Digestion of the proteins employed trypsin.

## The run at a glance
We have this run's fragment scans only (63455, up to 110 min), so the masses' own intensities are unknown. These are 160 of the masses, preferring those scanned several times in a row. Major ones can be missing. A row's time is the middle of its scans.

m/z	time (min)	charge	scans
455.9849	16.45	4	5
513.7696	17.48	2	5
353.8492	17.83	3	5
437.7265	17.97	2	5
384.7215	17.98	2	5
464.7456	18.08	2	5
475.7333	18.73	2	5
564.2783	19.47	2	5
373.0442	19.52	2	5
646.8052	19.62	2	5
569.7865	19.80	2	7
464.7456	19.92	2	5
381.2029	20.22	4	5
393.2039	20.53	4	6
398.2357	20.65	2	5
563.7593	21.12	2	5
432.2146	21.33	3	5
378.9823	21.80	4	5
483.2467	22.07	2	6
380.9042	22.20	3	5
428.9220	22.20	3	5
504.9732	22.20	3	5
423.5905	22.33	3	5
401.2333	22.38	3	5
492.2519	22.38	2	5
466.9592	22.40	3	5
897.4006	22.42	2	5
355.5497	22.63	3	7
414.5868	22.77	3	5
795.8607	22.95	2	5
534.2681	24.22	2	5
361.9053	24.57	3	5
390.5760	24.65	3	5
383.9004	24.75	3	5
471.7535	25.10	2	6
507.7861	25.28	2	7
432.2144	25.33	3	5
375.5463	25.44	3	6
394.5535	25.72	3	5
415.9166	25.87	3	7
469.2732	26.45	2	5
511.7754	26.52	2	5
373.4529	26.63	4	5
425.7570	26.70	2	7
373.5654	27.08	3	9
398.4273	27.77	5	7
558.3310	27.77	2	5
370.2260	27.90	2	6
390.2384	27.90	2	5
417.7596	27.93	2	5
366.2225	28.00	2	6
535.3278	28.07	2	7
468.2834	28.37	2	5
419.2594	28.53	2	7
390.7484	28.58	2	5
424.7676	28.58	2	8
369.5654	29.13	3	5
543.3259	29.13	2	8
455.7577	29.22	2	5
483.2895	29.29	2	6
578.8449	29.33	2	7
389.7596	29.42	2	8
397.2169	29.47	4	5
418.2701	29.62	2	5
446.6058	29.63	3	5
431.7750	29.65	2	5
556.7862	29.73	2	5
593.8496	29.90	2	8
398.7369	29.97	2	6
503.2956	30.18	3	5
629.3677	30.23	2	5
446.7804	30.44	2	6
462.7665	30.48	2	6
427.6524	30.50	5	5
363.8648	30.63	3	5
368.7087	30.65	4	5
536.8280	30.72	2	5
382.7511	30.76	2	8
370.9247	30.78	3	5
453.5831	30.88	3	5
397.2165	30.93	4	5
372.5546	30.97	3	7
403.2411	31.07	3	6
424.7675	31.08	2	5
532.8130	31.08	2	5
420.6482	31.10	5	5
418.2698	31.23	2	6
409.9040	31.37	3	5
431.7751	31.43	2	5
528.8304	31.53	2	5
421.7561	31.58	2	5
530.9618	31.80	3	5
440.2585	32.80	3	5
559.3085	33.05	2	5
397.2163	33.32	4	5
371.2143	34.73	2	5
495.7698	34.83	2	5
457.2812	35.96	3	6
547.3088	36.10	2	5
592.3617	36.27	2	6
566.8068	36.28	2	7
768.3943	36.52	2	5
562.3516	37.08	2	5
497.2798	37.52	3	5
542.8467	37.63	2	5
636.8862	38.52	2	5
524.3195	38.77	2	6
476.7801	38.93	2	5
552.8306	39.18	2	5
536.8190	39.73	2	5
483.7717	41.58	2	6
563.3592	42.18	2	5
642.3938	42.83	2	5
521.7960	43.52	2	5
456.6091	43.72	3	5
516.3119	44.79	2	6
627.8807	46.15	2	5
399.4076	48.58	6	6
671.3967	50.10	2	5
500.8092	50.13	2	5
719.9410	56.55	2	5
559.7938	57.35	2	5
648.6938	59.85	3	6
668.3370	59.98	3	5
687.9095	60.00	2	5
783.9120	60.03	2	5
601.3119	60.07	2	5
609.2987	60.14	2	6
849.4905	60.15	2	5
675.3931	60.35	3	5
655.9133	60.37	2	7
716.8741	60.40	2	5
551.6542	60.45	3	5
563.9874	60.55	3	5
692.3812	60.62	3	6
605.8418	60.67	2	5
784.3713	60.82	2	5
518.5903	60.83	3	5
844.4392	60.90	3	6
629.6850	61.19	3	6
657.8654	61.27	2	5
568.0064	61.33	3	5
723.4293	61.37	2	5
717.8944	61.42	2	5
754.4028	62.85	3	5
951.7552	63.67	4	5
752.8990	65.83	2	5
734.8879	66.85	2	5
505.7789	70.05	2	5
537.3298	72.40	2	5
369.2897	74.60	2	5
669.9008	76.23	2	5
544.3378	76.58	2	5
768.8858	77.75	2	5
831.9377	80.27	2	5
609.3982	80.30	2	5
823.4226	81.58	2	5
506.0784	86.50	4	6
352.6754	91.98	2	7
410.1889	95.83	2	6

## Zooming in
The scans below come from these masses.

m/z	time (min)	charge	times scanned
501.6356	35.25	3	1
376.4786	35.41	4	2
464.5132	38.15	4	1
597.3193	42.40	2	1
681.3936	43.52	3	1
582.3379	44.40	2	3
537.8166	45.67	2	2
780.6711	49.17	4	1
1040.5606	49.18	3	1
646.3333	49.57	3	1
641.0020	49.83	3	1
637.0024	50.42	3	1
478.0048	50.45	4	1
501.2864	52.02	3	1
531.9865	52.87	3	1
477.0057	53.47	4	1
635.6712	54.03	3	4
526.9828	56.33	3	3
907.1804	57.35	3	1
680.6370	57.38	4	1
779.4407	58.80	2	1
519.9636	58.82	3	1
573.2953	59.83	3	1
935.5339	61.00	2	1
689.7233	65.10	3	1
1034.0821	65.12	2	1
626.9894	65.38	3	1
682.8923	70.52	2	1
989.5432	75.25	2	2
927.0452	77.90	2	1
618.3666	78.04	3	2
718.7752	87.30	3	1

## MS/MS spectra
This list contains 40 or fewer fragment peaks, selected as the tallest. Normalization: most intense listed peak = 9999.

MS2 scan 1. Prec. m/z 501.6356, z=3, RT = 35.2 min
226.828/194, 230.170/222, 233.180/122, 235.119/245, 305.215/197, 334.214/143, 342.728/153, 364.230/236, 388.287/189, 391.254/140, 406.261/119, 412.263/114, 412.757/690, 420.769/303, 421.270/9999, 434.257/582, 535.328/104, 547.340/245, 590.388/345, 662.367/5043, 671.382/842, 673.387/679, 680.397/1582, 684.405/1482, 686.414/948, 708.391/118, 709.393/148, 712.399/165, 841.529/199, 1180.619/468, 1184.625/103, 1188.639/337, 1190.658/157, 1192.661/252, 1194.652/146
Fragment matches: 841.53 = y4, 421.27 = y4++, 535.33 = y6++, 434.26 = b1, 547.34 = b2, 662.37 = b3, 590.39 = y2-NH3, 364.23 = y3-NH3++, 412.76 = y4-NH3++, 406.26 = a1, 235.12 = internal-PH, 305.22 = cleaved tag
Potential peptides: {"[TMTpro]-ELDPHK[TMTpro]R": 0.75, "another sequence or form": 0.25}

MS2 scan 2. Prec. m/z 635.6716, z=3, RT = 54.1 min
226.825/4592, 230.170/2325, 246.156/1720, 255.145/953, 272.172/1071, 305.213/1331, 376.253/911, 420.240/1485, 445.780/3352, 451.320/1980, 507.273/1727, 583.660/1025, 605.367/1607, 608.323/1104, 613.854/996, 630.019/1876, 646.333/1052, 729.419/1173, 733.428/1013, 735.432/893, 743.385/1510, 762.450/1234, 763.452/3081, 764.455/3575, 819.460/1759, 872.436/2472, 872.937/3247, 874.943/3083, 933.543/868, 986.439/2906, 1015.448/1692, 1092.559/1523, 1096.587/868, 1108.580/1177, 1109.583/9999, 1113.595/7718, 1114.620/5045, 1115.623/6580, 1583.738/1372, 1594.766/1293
Fragment matches: 272.17 = y2, 445.78 = y4++, 743.39 = y9++, 420.24 = b1, 507.27 = b2, 1015.45 = b6, 255.15 = y2-NH3, 608.32 = a3, 305.21 = cleaved tag
Potential peptides: {"[TMTpro]-DSETYDWK[TMTpro]PR": 0.90}

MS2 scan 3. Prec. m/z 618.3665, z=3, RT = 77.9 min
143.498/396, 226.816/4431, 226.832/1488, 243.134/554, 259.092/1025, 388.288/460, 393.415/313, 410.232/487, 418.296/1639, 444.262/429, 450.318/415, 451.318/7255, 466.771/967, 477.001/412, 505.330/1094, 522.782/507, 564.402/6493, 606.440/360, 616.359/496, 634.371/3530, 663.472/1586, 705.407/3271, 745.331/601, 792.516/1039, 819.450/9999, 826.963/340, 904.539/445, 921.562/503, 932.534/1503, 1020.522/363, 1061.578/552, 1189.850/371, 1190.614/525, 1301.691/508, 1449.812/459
Fragment matches: 451.32 = y1, 564.40 = y2, 663.47 = y3, 792.52 = y4, 921.56 = y5, 418.30 = b1, 505.33 = b2, 634.37 = b3, 705.41 = b4, 819.45 = b5, 932.53 = b6, 1061.58 = b7, 1190.61 = b8, 616.36 = b3-H2O, 904.54 = a6, 243.13 = internal-IE, 259.09 = internal-EE
Potential peptides: {"[TMTpro]-ISEANIEEVIK[TMTpro]": 0.99}

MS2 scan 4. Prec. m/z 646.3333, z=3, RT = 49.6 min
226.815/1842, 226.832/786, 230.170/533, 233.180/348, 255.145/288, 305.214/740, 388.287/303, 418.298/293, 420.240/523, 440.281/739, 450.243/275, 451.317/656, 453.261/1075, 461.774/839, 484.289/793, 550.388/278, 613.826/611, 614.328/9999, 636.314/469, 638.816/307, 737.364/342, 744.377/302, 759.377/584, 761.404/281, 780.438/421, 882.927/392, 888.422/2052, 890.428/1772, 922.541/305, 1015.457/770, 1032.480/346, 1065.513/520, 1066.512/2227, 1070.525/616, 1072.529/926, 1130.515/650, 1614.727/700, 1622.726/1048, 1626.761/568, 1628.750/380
Fragment matches: 922.54 = y4, 461.77 = y4++, 759.38 = y9++, 420.24 = b1, 636.31 = b3, 737.36 = b4, 1015.46 = b6, 255.15 = y2-NH3, 453.26 = y4-NH3++, 305.21 = cleaved tag
Potential peptides: {"[TMTpro]-DSETYDW[Dioxidation]K[TMTpro]PR": 0.40, "another sequence or form": 0.60}

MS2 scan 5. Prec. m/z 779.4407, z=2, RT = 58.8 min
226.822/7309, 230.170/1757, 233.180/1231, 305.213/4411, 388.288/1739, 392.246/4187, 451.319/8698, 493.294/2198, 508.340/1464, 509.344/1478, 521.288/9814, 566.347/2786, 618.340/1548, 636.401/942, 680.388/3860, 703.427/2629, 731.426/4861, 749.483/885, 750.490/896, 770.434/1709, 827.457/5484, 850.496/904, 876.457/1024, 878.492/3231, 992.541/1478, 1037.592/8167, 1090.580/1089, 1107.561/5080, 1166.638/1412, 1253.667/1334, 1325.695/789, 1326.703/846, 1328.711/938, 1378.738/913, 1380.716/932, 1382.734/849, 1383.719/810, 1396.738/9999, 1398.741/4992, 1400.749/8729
Fragment matches: 451.32 = y1, 566.35 = y2, 680.39 = y3, 827.46 = y4, 1037.59 = y6, 1166.64 = y7, 392.25 = b1, 521.29 = b2, 618.34 = b3, 731.43 = b4, 878.49 = b5, 992.54 = b6, 1107.56 = b7, 493.29 = a2, 703.43 = a4, 850.50 = a5, 770.43 = precursor-H2O++, 305.21 = cleaved tag
Potential peptides: {"[TMTpro]-SQ[Deamidated]PIFNDK[TMTpro]": 0.99}

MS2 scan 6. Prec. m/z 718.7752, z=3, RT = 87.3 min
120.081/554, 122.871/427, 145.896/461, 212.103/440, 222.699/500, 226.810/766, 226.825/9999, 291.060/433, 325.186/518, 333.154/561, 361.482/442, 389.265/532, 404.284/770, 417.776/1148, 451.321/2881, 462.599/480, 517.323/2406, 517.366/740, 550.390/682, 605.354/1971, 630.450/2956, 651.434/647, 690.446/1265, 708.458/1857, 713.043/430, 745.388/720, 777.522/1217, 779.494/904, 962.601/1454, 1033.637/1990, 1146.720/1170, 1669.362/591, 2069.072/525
Fragment matches: 451.32 = y1, 550.39 = y2, 651.43 = y3, 708.46 = y4, 779.49 = y5, 404.28 = b1, 517.37 = b2, 630.45 = b3, 777.52 = b4, 962.60 = b6, 1033.64 = b7, 1146.72 = b8, 690.45 = y4-H2O, 333.15 = internal-FGQ, 120.08 = F immonium
Potential peptides: {"[TMTpro]-VLLFGQAIQTAGTVK[TMTpro]": 0.99}

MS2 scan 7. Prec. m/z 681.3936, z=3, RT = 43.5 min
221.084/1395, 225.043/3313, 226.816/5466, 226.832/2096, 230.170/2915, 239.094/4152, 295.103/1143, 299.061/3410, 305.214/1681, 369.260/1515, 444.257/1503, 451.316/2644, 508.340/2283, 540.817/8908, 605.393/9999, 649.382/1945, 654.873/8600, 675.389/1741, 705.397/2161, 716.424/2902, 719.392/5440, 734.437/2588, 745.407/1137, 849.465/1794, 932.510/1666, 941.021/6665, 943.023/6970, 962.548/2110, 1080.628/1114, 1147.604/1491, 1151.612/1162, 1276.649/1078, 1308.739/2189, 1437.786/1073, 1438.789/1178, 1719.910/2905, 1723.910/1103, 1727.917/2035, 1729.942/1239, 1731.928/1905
Fragment matches: 451.32 = y1, 508.34 = y2, 605.39 = y3, 734.44 = y4, 849.47 = y5, 962.55 = y6, 369.26 = b1++, 1080.63 = b5, 540.82 = b5++, 1308.74 = b7, 654.87 = b7++, 1437.79 = b8, 719.39 = b8++, 716.42 = y4-H2O, 675.39 = precursor-H2O+++, 305.21 = cleaved tag, 1438.79 = b8 isotope
Potential peptides: {"[TMTpro]-K[TMTpro]NGGDIDEPGK[TMTpro]": 0.99}

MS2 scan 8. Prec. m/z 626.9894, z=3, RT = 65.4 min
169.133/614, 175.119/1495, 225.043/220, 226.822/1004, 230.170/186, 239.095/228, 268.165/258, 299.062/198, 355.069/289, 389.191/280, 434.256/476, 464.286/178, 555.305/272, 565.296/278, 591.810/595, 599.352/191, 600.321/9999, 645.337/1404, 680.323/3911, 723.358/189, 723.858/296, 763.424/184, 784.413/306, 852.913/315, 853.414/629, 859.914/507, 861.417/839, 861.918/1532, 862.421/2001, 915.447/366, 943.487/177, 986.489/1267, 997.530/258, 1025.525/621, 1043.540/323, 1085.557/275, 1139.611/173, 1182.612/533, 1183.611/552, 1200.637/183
Fragment matches: 175.12 = y1, 645.34 = y5, 600.32 = y10++, 723.36 = y12++, 434.26 = b1, 565.30 = b2, 680.32 = b3, 784.41 = y6-NH3, 915.45 = y7-NH3, 986.49 = y8-NH3, 1085.56 = y9-NH3, 1182.61 = y10-NH3, 591.81 = y10-NH3++, 268.17 = internal-PVA, 555.31 = internal-PVAMR, 723.86 = y12++ isotope, 1183.61 = y10-NH3 isotope
Potential peptides: {"[TMTpro]-EMDPVAMRPMLER": 0.90}

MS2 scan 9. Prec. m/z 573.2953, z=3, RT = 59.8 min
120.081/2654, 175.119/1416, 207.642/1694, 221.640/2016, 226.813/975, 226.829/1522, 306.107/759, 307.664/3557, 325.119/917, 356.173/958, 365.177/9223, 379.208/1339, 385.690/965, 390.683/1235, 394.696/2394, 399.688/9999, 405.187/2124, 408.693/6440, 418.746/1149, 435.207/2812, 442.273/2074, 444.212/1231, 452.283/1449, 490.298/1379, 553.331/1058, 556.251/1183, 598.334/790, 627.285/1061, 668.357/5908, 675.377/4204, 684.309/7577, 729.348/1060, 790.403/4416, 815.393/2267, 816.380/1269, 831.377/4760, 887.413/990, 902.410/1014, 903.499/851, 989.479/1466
Fragment matches: 175.12 = y1, 490.30 = y4, 675.38 = y6, 790.40 = y7, 452.28 = b1, 553.33 = b2, 668.36 = b3, 815.39 = b4, 120.08 = F immonium
Potential peptides: {"[TMTpro]-FTDM[Oxidation]IDGQTITR": 0.99}

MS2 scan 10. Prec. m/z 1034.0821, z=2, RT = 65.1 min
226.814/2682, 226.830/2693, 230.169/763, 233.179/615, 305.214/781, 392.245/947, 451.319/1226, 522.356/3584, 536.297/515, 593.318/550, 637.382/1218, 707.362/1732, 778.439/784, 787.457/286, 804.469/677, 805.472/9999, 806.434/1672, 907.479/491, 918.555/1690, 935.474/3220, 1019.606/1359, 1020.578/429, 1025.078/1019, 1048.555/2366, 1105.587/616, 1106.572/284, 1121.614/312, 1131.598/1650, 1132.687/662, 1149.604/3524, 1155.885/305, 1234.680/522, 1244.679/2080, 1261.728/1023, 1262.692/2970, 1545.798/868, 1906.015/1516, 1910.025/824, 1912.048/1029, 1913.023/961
Fragment matches: 451.32 = y1, 522.36 = y2, 637.38 = y3, 805.47 = y5, 918.56 = y6, 1019.61 = y7, 1132.69 = y8, 1261.73 = y9, 392.25 = b1, 536.30 = b3, 593.32 = b4, 707.36 = b5, 806.43 = b6, 935.47 = b7, 1048.56 = b8, 1149.60 = b9, 1262.69 = b10, 1545.80 = b13, 787.46 = y5-H2O, 1131.60 = b9-H2O, 1244.68 = b10-H2O, 778.44 = a6, 907.48 = a7, 1121.61 = a9, 1025.08 = precursor-H2O++, 305.21 = cleaved tag
Potential peptides: {"[TMTpro]-SGSGNVELTLPADAK[TMTpro]": 0.99}

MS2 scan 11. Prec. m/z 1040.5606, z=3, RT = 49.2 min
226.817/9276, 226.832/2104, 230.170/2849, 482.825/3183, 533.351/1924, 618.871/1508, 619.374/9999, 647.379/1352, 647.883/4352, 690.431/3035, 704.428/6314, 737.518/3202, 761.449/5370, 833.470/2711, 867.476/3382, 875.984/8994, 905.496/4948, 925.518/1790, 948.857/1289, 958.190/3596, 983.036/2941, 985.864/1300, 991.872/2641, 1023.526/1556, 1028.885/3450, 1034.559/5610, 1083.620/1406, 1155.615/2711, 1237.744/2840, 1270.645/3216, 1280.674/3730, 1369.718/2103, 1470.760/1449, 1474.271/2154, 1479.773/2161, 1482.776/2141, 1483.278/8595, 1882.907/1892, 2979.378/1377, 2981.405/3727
Fragment matches: 1155.62 = y8, 1270.65 = y9, 1369.72 = y10, 737.52 = b1, 482.83 = b3++, 533.35 = b4++, 1237.74 = b6, 619.37 = b6++, 647.88 = b7++, 704.43 = b8++, 761.45 = b9++, 875.98 = b11++, 925.52 = b12++, 983.04 = b13++, 867.48 = b11-NH3++, 1034.56 = precursor-H2O+++
Potential peptides: {"[TMTpro]-K[TMTpro]VQTGDGINNDVDTK[TMTpro]TDGTTQ": 0.99}

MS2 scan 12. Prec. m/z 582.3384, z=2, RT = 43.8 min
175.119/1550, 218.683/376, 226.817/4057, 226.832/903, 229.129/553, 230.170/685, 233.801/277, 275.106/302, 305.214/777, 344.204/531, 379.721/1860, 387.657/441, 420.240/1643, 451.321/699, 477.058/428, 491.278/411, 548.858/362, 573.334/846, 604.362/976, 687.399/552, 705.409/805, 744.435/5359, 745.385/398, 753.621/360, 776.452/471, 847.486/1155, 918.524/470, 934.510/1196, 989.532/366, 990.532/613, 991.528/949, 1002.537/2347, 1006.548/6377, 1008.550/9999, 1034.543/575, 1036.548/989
Fragment matches: 175.12 = y1, 744.44 = y8, 420.24 = b1, 491.28 = b2, 604.36 = b3, 705.41 = b4, 776.45 = b5, 847.49 = b6, 918.52 = b7, 229.13 = y2-NH3, 687.40 = b4-H2O, 573.33 = precursor-H2O++, 305.21 = cleaved tag
Potential peptides: {"[TMTpro]-DALTAAAAR": 0.99}

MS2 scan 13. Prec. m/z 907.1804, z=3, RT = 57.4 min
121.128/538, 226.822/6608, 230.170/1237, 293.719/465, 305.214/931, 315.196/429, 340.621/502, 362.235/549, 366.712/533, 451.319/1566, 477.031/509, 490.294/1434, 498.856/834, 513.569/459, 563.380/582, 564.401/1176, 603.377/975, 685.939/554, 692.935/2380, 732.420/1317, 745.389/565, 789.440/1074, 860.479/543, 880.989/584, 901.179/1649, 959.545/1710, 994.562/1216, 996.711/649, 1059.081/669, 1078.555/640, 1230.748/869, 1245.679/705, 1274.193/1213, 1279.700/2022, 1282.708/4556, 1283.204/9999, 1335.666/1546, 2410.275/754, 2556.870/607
Fragment matches: 451.32 = y1, 564.40 = y2, 996.71 = y3, 498.86 = y3++, 563.38 = y4++, 692.94 = y7++, 880.99 = y11++, 994.56 = y14++, 1059.08 = y15++, 362.24 = b1, 490.29 = b2, 603.38 = b3, 732.42 = b4, 789.44 = b5, 860.48 = b6, 959.55 = b7, 1335.67 = b11, 901.18 = precursor-H2O+++, 305.21 = cleaved tag
Potential peptides: {"[TMTpro]-GQIEGAVSSSDASTEK[TMTpro]LK[TMTpro]": 0.99}

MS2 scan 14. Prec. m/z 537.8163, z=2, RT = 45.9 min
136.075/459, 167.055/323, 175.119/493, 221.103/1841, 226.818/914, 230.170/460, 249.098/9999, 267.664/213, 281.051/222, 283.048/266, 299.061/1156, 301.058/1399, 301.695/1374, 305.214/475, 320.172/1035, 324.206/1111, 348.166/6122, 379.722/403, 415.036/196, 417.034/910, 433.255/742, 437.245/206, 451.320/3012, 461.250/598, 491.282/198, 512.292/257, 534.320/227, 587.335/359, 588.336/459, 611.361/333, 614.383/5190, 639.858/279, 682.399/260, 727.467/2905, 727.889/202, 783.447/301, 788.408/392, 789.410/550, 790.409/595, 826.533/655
Fragment matches: nothing assigned
Potential peptides: not identified

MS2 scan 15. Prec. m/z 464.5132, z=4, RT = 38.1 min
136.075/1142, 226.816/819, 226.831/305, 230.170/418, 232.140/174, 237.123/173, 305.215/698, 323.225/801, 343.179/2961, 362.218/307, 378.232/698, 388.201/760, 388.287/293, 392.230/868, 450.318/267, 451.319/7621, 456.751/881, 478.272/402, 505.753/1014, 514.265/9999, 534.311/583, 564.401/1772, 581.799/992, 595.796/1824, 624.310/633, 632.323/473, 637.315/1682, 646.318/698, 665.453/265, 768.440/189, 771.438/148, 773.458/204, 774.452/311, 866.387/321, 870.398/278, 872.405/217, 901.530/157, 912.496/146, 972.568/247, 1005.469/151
Fragment matches: 451.32 = y1, 564.40 = y2, 665.45 = y3, 392.23 = b4++, 912.50 = b5, 456.75 = b5++, 514.27 = b6++, 343.18 = b6+++, 595.80 = b7++, 646.32 = b8++, 505.75 = b6-NH3++, 637.32 = b8-H2O++, 136.08 = Y immonium, 305.22 = cleaved tag
Potential peptides: {"[TMTpro]-RANHEDYTIK[TMTpro]": 0.99}

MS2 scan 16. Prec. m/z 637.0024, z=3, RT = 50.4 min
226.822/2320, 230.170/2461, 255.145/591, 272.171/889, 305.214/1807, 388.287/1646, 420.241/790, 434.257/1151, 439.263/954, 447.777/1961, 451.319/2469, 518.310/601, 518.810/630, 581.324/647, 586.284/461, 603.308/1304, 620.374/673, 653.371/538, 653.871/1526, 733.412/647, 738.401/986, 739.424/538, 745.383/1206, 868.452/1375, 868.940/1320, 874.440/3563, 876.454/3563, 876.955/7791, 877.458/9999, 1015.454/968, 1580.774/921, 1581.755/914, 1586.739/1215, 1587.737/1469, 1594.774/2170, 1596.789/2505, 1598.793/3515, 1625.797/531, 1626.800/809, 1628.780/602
Fragment matches: 272.17 = y2, 447.78 = y4++, 745.38 = y9++, 420.24 = b1, 1015.45 = b6, 255.15 = y2-NH3, 439.26 = y4-NH3++, 305.21 = cleaved tag
Potential peptides: {"[TMTpro]-DSETYDW[Trp->Kynurenin]K[TMTpro]PR": 0.40, "another sequence or form": 0.60}

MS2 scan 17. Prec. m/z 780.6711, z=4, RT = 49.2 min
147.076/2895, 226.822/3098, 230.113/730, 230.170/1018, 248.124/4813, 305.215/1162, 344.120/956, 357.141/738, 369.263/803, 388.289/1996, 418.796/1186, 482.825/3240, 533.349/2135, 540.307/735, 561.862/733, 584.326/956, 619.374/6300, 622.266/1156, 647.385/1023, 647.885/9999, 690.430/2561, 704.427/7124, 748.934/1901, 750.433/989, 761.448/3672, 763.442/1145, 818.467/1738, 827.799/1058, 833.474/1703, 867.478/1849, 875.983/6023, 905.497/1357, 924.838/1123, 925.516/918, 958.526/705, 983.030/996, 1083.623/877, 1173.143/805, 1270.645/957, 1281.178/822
Same neutral mass as scan 11, at another charge and at about the same time. Recurring here: scan 11's b6++, b7++, b8++, b9++, b11++, b12++, b13++ and y9.
Fragment matches: 147.08 = y1, 248.12 = y2, 622.27 = y6, 1270.65 = y9, 369.26 = b1++, 418.80 = b2++, 482.83 = b3++, 533.35 = b4++, 561.86 = b5++, 619.37 = b6++, 647.89 = b7++, 704.43 = b8++, 761.45 = b9++, 818.47 = b10++, 875.98 = b11++, 925.52 = b12++, 983.03 = b13++, 833.47 = b15+++, 905.50 = b17+++, 230.11 = y2-H2O, 344.12 = internal-NND, 750.43 = internal-DTK[TMTpro]T, 305.22 = cleaved tag
Potential peptides: {"[TMTpro]-K[TMTpro]VQTGDGINNDVDTK[TMTpro]TDGTTQ": 0.99}

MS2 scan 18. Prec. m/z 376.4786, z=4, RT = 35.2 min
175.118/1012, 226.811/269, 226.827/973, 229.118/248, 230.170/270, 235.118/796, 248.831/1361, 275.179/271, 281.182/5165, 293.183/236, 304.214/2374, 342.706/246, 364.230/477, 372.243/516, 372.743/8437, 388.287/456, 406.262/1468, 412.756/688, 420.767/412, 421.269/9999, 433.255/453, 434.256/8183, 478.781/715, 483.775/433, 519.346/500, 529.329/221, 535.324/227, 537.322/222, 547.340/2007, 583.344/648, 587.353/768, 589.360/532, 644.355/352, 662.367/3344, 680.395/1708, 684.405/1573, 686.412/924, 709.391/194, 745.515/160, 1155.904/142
Fragment matches: 175.12 = y1, 304.21 = y2++, 372.74 = y3++, 248.83 = y3+++, 421.27 = y4++, 281.18 = y4+++, 478.78 = y5++, 535.32 = y6++, 434.26 = b1, 547.34 = b2, 662.37 = b3, 364.23 = y3-NH3++, 412.76 = y4-NH3++, 529.33 = b2-H2O, 644.36 = b3-H2O, 406.26 = a1, 519.35 = a2, 229.12 = internal-LD, 235.12 = internal-PH
Potential peptides: {"[TMTpro]-ELDPHK[TMTpro]R": 0.99}

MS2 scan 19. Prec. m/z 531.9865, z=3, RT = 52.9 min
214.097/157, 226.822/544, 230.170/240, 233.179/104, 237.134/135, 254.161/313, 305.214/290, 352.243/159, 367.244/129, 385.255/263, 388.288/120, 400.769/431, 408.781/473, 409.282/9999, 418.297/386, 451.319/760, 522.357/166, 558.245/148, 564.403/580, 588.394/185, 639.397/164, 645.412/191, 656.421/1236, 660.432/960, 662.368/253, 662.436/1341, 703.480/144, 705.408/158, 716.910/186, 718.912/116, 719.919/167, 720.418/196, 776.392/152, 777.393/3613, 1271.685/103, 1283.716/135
Fragment matches: 451.32 = y1, 564.40 = y2, 409.28 = y4++, 418.30 = b1, 662.37 = b3, 777.39 = b4, 703.48 = y3-NH3, 352.24 = y3-NH3++, 400.77 = y4-NH3++, 254.16 = internal-PR, 367.24 = internal-PRL, 305.21 = cleaved tag
Potential peptides: {"[TMTpro]-LDEDPRLK[TMTpro]": 0.99}

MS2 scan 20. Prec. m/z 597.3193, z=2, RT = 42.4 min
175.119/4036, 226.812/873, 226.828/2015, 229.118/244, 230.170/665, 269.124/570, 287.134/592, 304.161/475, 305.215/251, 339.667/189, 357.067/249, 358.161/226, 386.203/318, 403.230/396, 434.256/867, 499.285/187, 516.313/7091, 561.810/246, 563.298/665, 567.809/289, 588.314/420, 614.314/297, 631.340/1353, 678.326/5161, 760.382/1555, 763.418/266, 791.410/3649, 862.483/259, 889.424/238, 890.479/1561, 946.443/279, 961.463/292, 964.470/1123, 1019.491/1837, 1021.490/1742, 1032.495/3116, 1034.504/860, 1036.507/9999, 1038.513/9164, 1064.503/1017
Fragment matches: 175.12 = y1, 304.16 = y2, 403.23 = y3, 516.31 = y4, 631.34 = y5, 760.38 = y6, 434.26 = b1, 563.30 = b2, 678.33 = b3, 791.41 = b4, 890.48 = b5, 287.13 = y2-NH3, 386.20 = y3-NH3, 499.29 = y4-NH3, 614.31 = y5-NH3, 763.42 = a4, 862.48 = a5, 588.31 = precursor-H2O++, 229.12 = internal-DL, 358.16 = internal-EDL, 305.22 = cleaved tag
Potential peptides: {"[TMTpro]-EEDLVER": 0.99}

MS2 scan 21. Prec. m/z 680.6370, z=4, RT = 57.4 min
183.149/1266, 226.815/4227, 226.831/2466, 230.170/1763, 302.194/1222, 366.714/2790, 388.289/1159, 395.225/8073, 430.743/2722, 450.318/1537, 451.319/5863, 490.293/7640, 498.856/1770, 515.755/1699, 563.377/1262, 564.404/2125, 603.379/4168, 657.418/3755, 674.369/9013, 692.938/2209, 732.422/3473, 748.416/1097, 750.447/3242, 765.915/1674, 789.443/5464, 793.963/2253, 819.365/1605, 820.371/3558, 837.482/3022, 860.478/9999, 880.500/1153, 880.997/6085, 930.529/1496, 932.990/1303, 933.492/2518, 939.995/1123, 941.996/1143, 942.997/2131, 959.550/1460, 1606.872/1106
The same neutral mass as scan 13, at another charge and at about the same time. The peaks in common include that scan's b6, b7, y1, y2, y3++, y4++, y7++ and y11++.
Fragment matches: 451.32 = y1, 564.40 = y2, 498.86 = y3++, 563.38 = y4++, 657.42 = y6++, 692.94 = y7++, 750.45 = y8++, 793.96 = y9++, 837.48 = y10++, 881.00 = y11++, 930.53 = y12++, 490.29 = b2, 603.38 = b3, 732.42 = b4, 789.44 = b5, 860.48 = b6, 959.55 = b7
Potential peptides: {"[TMTpro]-GQIEGAVSSSDASTEK[TMTpro]LK[TMTpro]": 0.99}

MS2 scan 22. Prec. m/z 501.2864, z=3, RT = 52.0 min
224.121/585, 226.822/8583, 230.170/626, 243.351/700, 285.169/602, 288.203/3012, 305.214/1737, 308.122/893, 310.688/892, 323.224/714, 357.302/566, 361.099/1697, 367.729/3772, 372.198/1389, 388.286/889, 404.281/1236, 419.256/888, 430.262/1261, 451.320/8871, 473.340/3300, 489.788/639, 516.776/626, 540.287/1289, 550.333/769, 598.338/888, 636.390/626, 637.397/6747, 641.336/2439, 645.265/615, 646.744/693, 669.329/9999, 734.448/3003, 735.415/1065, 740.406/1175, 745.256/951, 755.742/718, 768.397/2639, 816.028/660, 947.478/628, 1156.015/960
Fragment matches: 451.32 = y1, 637.40 = y2, 734.45 = y3, 367.73 = y3++, 372.20 = b3, 540.29 = b5, 669.33 = b6, 768.40 = b7, 310.69 = y2-NH3++, 641.34 = a6, 740.41 = a7, 305.21 = cleaved tag
Potential peptides: {"TRNPAEVPWK[TMTpro]": 0.99}

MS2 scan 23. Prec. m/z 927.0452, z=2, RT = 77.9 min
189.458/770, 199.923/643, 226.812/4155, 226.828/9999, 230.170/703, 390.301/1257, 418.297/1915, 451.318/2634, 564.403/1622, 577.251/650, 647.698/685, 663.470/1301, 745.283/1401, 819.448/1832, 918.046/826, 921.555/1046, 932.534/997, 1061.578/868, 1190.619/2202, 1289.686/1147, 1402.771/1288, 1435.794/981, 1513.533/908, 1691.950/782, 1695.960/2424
Same neutral mass as scan 3, in a different charge state and at about the same time. Shared peaks include that scan's b5, b6, b7, b8, y1, y2, y3 and y5.
Fragment matches: 451.32 = y1, 564.40 = y2, 663.47 = y3, 921.56 = y5, 1435.79 = y10, 418.30 = b1, 819.45 = b5, 932.53 = b6, 1061.58 = b7, 1190.62 = b8, 1289.69 = b9, 1402.77 = b10, 390.30 = a1, 918.05 = precursor-H2O++
Potential peptides: {"[TMTpro]-ISEANIEEVIK[TMTpro]": 0.99}

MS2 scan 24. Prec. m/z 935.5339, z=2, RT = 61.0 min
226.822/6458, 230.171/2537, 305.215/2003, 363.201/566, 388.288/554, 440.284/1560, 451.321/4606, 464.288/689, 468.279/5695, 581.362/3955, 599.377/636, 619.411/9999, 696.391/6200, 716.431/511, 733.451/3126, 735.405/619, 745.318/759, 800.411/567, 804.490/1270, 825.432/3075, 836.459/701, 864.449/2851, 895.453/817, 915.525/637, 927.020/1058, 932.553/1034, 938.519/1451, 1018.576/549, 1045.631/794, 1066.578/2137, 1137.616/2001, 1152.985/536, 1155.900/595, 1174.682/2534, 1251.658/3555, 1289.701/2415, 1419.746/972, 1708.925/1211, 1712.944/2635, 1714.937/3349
Fragment matches: 451.32 = y1, 619.41 = y3, 733.45 = y4, 804.49 = y5, 932.55 = y6, 1045.63 = y7, 1174.68 = y8, 1289.70 = y9, 468.28 = b1, 581.36 = b2, 696.39 = b3, 825.43 = b4, 938.52 = b5, 1066.58 = b6, 1137.62 = b7, 1251.66 = b8, 1419.75 = b10, 716.43 = y4-NH3, 915.53 = y6-NH3, 440.28 = a1, 927.02 = precursor-NH3++, 305.22 = cleaved tag
Potential peptides: {"[TMTpro]-YIN[Deamidated]ELQANPAK[TMTpro]": 0.99}

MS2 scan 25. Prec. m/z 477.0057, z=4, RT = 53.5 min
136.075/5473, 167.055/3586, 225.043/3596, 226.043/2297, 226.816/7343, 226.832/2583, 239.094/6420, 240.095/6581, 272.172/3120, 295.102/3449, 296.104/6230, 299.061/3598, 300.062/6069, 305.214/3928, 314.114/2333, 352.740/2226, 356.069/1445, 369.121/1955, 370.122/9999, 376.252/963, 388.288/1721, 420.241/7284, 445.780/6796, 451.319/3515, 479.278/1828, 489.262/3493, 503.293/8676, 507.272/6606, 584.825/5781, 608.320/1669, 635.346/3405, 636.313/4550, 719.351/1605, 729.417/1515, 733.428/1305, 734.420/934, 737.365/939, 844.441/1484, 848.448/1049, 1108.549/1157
Same neutral mass as scan 2, in a different charge state. Shared peaks include that scan's b1, b2, y2 and y4++.
Fragment matches: 272.17 = y2, 352.74 = y3++, 445.78 = y4++, 503.29 = y5++, 584.83 = y6++, 635.35 = y7++, 420.24 = b1, 507.27 = b2, 636.31 = b3, 737.37 = b4, 489.26 = b2-H2O, 719.35 = b4-H2O, 479.28 = a2, 608.32 = a3, 136.08 = Y immonium, 305.21 = cleaved tag
Potential peptides: {"[TMTpro]-DSETYDWK[TMTpro]PR": 0.99}

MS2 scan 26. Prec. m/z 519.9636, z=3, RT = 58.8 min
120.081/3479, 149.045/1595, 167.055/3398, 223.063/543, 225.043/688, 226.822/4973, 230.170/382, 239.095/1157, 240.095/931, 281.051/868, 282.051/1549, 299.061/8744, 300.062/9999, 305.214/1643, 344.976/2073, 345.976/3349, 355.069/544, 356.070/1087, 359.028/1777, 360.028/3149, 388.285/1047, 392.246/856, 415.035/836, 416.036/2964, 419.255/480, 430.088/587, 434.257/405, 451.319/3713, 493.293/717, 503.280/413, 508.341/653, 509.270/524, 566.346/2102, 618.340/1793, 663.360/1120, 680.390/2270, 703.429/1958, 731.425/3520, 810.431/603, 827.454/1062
Same neutral mass as scan 5, at another charge and at about the same time. The peaks in common include that scan's b1, b3, b4, y1, y2, y3 and y4.
Fragment matches: 451.32 = y1, 566.35 = y2, 680.39 = y3, 827.45 = y4, 392.25 = b1, 618.34 = b3, 731.43 = b4, 663.36 = y3-NH3, 810.43 = y4-NH3, 503.28 = b2-H2O, 493.29 = a2, 703.43 = a4, 120.08 = F immonium, 305.21 = cleaved tag
Potential peptides: {"[TMTpro]-SQ[Deamidated]PIFNDK[TMTpro]": 0.99}

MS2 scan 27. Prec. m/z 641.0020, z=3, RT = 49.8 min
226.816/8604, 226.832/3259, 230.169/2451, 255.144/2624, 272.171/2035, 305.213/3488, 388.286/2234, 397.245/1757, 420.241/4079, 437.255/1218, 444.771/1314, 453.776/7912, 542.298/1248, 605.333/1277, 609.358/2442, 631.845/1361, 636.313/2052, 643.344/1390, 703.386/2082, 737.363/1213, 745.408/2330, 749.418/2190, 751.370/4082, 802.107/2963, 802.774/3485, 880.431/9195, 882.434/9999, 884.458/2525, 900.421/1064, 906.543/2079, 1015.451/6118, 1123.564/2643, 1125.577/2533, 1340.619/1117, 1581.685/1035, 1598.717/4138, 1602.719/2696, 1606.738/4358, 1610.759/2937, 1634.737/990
Against scan 25, the neutral mass is about 15.99 Da heavier. Recurring here: scan 25's b1, b3, b4 and y2. Shifted by that mass, divided by the ion's charge: scan 25's y4++ to 453.78, y7++ to 643.34.
Fragment matches: 272.17 = y2, 906.54 = y4, 453.78 = y4++, 643.34 = y7++, 420.24 = b1, 636.31 = b3, 737.36 = b4, 900.42 = b5, 1015.45 = b6, 255.14 = y2-NH3, 305.21 = cleaved tag
Potential peptides: {"[TMTpro]-DSETYDW[Oxidation]K[TMTpro]PR": 0.75, "another sequence or form": 0.25}

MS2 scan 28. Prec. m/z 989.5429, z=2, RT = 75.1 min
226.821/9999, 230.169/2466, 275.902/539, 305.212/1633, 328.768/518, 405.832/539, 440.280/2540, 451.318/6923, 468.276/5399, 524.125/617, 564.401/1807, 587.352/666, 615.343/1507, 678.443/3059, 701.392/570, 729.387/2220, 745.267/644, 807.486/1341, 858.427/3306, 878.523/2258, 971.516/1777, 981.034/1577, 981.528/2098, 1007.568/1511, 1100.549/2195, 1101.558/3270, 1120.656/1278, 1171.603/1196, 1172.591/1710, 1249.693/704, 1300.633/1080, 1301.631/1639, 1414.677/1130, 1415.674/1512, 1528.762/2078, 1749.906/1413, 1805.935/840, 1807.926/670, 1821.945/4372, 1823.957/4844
Fragment matches: 451.32 = y1, 564.40 = y2, 678.44 = y3, 807.49 = y4, 878.52 = y5, 1007.57 = y6, 1120.66 = y7, 1249.69 = y8, 468.28 = b1, 615.34 = b2, 729.39 = b3, 858.43 = b4, 971.52 = b5, 1100.55 = b6, 1300.63 = b8, 1414.68 = b9, 440.28 = a1, 587.35 = a2, 701.39 = a3, 981.03 = precursor-NH3++, 305.21 = cleaved tag, 981.53 = precursor-NH3++ isotope, 1301.63 = b8 isotope, 1415.67 = b9 isotope
Potential peptides: {"[TMTpro]-YFNELEAENIK[TMTpro]": 0.99}

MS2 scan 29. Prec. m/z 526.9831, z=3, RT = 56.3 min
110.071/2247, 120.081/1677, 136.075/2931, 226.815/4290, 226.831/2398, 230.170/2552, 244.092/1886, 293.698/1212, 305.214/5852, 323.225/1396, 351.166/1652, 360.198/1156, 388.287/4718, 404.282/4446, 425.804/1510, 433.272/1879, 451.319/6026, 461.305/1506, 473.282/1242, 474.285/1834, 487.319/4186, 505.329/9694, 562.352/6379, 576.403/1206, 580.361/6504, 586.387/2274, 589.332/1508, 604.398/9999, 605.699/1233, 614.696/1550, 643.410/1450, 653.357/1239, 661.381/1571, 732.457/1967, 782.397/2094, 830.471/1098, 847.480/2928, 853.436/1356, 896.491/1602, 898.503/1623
Fragment matches: 451.32 = y1, 580.36 = y2, 847.48 = y5, 404.28 = b1, 505.33 = b2, 604.40 = b3, 732.46 = b4, 562.35 = y2-H2O, 487.32 = b2-H2O, 586.39 = b3-H2O, 576.40 = a3, 305.21 = cleaved tag
Potential peptides: {"[TMTpro]-VTVQD[Dehydrated]AVEK[TMTpro]": 0.85, "another sequence or form": 0.15}

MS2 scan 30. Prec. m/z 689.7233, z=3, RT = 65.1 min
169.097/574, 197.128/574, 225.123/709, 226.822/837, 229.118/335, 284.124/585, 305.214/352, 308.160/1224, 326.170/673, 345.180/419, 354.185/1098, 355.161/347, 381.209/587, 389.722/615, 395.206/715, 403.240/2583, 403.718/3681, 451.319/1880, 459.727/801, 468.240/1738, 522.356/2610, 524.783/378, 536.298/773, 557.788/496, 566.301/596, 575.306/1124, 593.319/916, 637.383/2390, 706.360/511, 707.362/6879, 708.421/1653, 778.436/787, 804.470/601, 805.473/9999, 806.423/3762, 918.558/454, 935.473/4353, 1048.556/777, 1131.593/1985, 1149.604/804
The same neutral mass as scan 10, at another charge and at about the same time. Recurring here: scan 10's b7, b8, b9, y1, y2, y3, y5 and y6.
Fragment matches: 451.32 = y1, 522.36 = y2, 637.38 = y3, 708.42 = y4, 805.47 = y5, 403.24 = y5++, 918.56 = y6, 536.30 = b3, 593.32 = b4, 707.36 = b5, 806.42 = b6, 935.47 = b7, 1048.56 = b8, 1149.60 = b9, 575.31 = b4-H2O, 1131.59 = b9-H2O, 778.44 = a6, 169.10 = internal-PA, 229.12 = internal-VE, 284.12 = internal-PAD, 355.16 = internal-PADA, 305.21 = cleaved tag
Potential peptides: {"[TMTpro]-SGSGNVELTLPADAK[TMTpro]": 0.99}

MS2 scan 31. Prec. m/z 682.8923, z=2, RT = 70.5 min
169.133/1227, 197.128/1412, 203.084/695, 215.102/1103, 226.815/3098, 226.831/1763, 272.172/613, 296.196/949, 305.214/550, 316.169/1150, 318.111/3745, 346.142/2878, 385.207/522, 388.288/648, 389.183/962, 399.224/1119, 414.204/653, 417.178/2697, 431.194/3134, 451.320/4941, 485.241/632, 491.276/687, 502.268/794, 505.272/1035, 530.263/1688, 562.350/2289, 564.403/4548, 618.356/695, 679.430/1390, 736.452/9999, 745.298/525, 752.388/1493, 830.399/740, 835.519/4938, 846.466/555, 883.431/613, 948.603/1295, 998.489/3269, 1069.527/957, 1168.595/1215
Fragment matches: 451.32 = y1, 564.40 = y2, 679.43 = y3, 736.45 = y4, 835.52 = y5, 948.60 = y6, 215.10 = b2, 346.14 = b3, 417.18 = b4, 530.26 = b5, 389.18 = a4, 502.27 = a5, 203.08 = internal-MA, 316.17 = internal-MAL, 318.11 = internal-DMA, 385.21 = internal-LVGD, 431.19 = internal-DMAL, 305.21 = cleaved tag
Potential peptides: {"VDMALVGDIK[TMTpro]": 0.99}

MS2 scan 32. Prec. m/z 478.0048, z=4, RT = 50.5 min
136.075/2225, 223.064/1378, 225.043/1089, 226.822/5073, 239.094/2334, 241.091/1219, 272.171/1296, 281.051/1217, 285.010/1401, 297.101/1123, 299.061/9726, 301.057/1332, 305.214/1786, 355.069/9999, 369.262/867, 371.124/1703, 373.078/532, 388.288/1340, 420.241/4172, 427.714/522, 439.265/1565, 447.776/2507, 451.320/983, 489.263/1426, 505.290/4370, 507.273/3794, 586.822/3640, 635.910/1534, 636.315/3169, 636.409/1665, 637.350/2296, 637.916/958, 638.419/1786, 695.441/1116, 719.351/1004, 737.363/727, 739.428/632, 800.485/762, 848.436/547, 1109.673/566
Compared with scan 25, this peptide measures about 4.00 Da heavier. Shared peaks include scan 25's b1, b2, b3, b4 and y2. Moved by the same mass, divided by the ion's charge: scan 25's y4++ to 447.78, y5++ to 505.29, y6++ to 586.82, y7++ to 637.35.
Fragment matches: 272.17 = y2, 447.78 = y4++, 505.29 = y5++, 586.82 = y6++, 637.35 = y7++, 420.24 = b1, 507.27 = b2, 636.32 = b3, 737.36 = b4, 439.27 = y4-NH3++, 489.26 = b2-H2O, 719.35 = b4-H2O, 136.08 = Y immonium, 305.21 = cleaved tag
Potential peptides: {"[TMTpro]-DSETYDW[Trp->Kynurenin]K[TMTpro]PR": 0.90}

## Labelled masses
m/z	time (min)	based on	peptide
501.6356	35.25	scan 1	[TMTpro]-ELDPHK[TMTpro]R (uncertain)
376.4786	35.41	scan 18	[TMTpro]-ELDPHK[TMTpro]R
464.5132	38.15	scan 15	[TMTpro]-RANHEDYTIK[TMTpro]
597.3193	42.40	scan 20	[TMTpro]-EEDLVER
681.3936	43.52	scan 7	[TMTpro]-K[TMTpro]NGGDIDEPGK[TMTpro]
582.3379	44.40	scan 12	[TMTpro]-DALTAAAAR
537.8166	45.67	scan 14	unassigned
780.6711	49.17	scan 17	[TMTpro]-K[TMTpro]VQTGDGINNDVDTK[TMTpro]TDGTTQ
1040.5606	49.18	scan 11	[TMTpro]-K[TMTpro]VQTGDGINNDVDTK[TMTpro]TDGTTQ
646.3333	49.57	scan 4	[TMTpro]-DSETYDW[Dioxidation]K[TMTpro]PR (only a guess)
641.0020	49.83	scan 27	[TMTpro]-DSETYDW[Oxidation]K[TMTpro]PR (uncertain)
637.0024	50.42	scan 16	[TMTpro]-DSETYDW[Trp->Kynurenin]K[TMTpro]PR (only a guess)
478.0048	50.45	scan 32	[TMTpro]-DSETYDW[Trp->Kynurenin]K[TMTpro]PR
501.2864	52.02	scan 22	TRNPAEVPWK[TMTpro]
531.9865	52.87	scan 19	[TMTpro]-LDEDPRLK[TMTpro]
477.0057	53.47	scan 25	[TMTpro]-DSETYDWK[TMTpro]PR
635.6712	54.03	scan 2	[TMTpro]-DSETYDWK[TMTpro]PR
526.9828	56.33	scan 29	[TMTpro]-VTVQD[Dehydrated]AVEK[TMTpro]
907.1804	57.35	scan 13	[TMTpro]-GQIEGAVSSSDASTEK[TMTpro]LK[TMTpro]
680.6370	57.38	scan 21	[TMTpro]-GQIEGAVSSSDASTEK[TMTpro]LK[TMTpro]
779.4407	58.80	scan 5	[TMTpro]-SQ[Deamidated]PIFNDK[TMTpro]
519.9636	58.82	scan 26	[TMTpro]-SQ[Deamidated]PIFNDK[TMTpro]
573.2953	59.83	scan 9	[TMTpro]-FTDM[Oxidation]IDGQTITR
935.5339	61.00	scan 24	[TMTpro]-YIN[Deamidated]ELQANPAK[TMTpro]
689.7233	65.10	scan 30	[TMTpro]-SGSGNVELTLPADAK[TMTpro]
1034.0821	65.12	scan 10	[TMTpro]-SGSGNVELTLPADAK[TMTpro]
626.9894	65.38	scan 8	[TMTpro]-EMDPVAMRPMLER
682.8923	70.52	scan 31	VDMALVGDIK[TMTpro]
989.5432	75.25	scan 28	[TMTpro]-YFNELEAENIK[TMTpro]
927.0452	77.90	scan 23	[TMTpro]-ISEANIEEVIK[TMTpro]
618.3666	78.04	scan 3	[TMTpro]-ISEANIEEVIK[TMTpro]
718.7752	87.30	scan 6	[TMTpro]-VLLFGQAIQTAGTVK[TMTpro]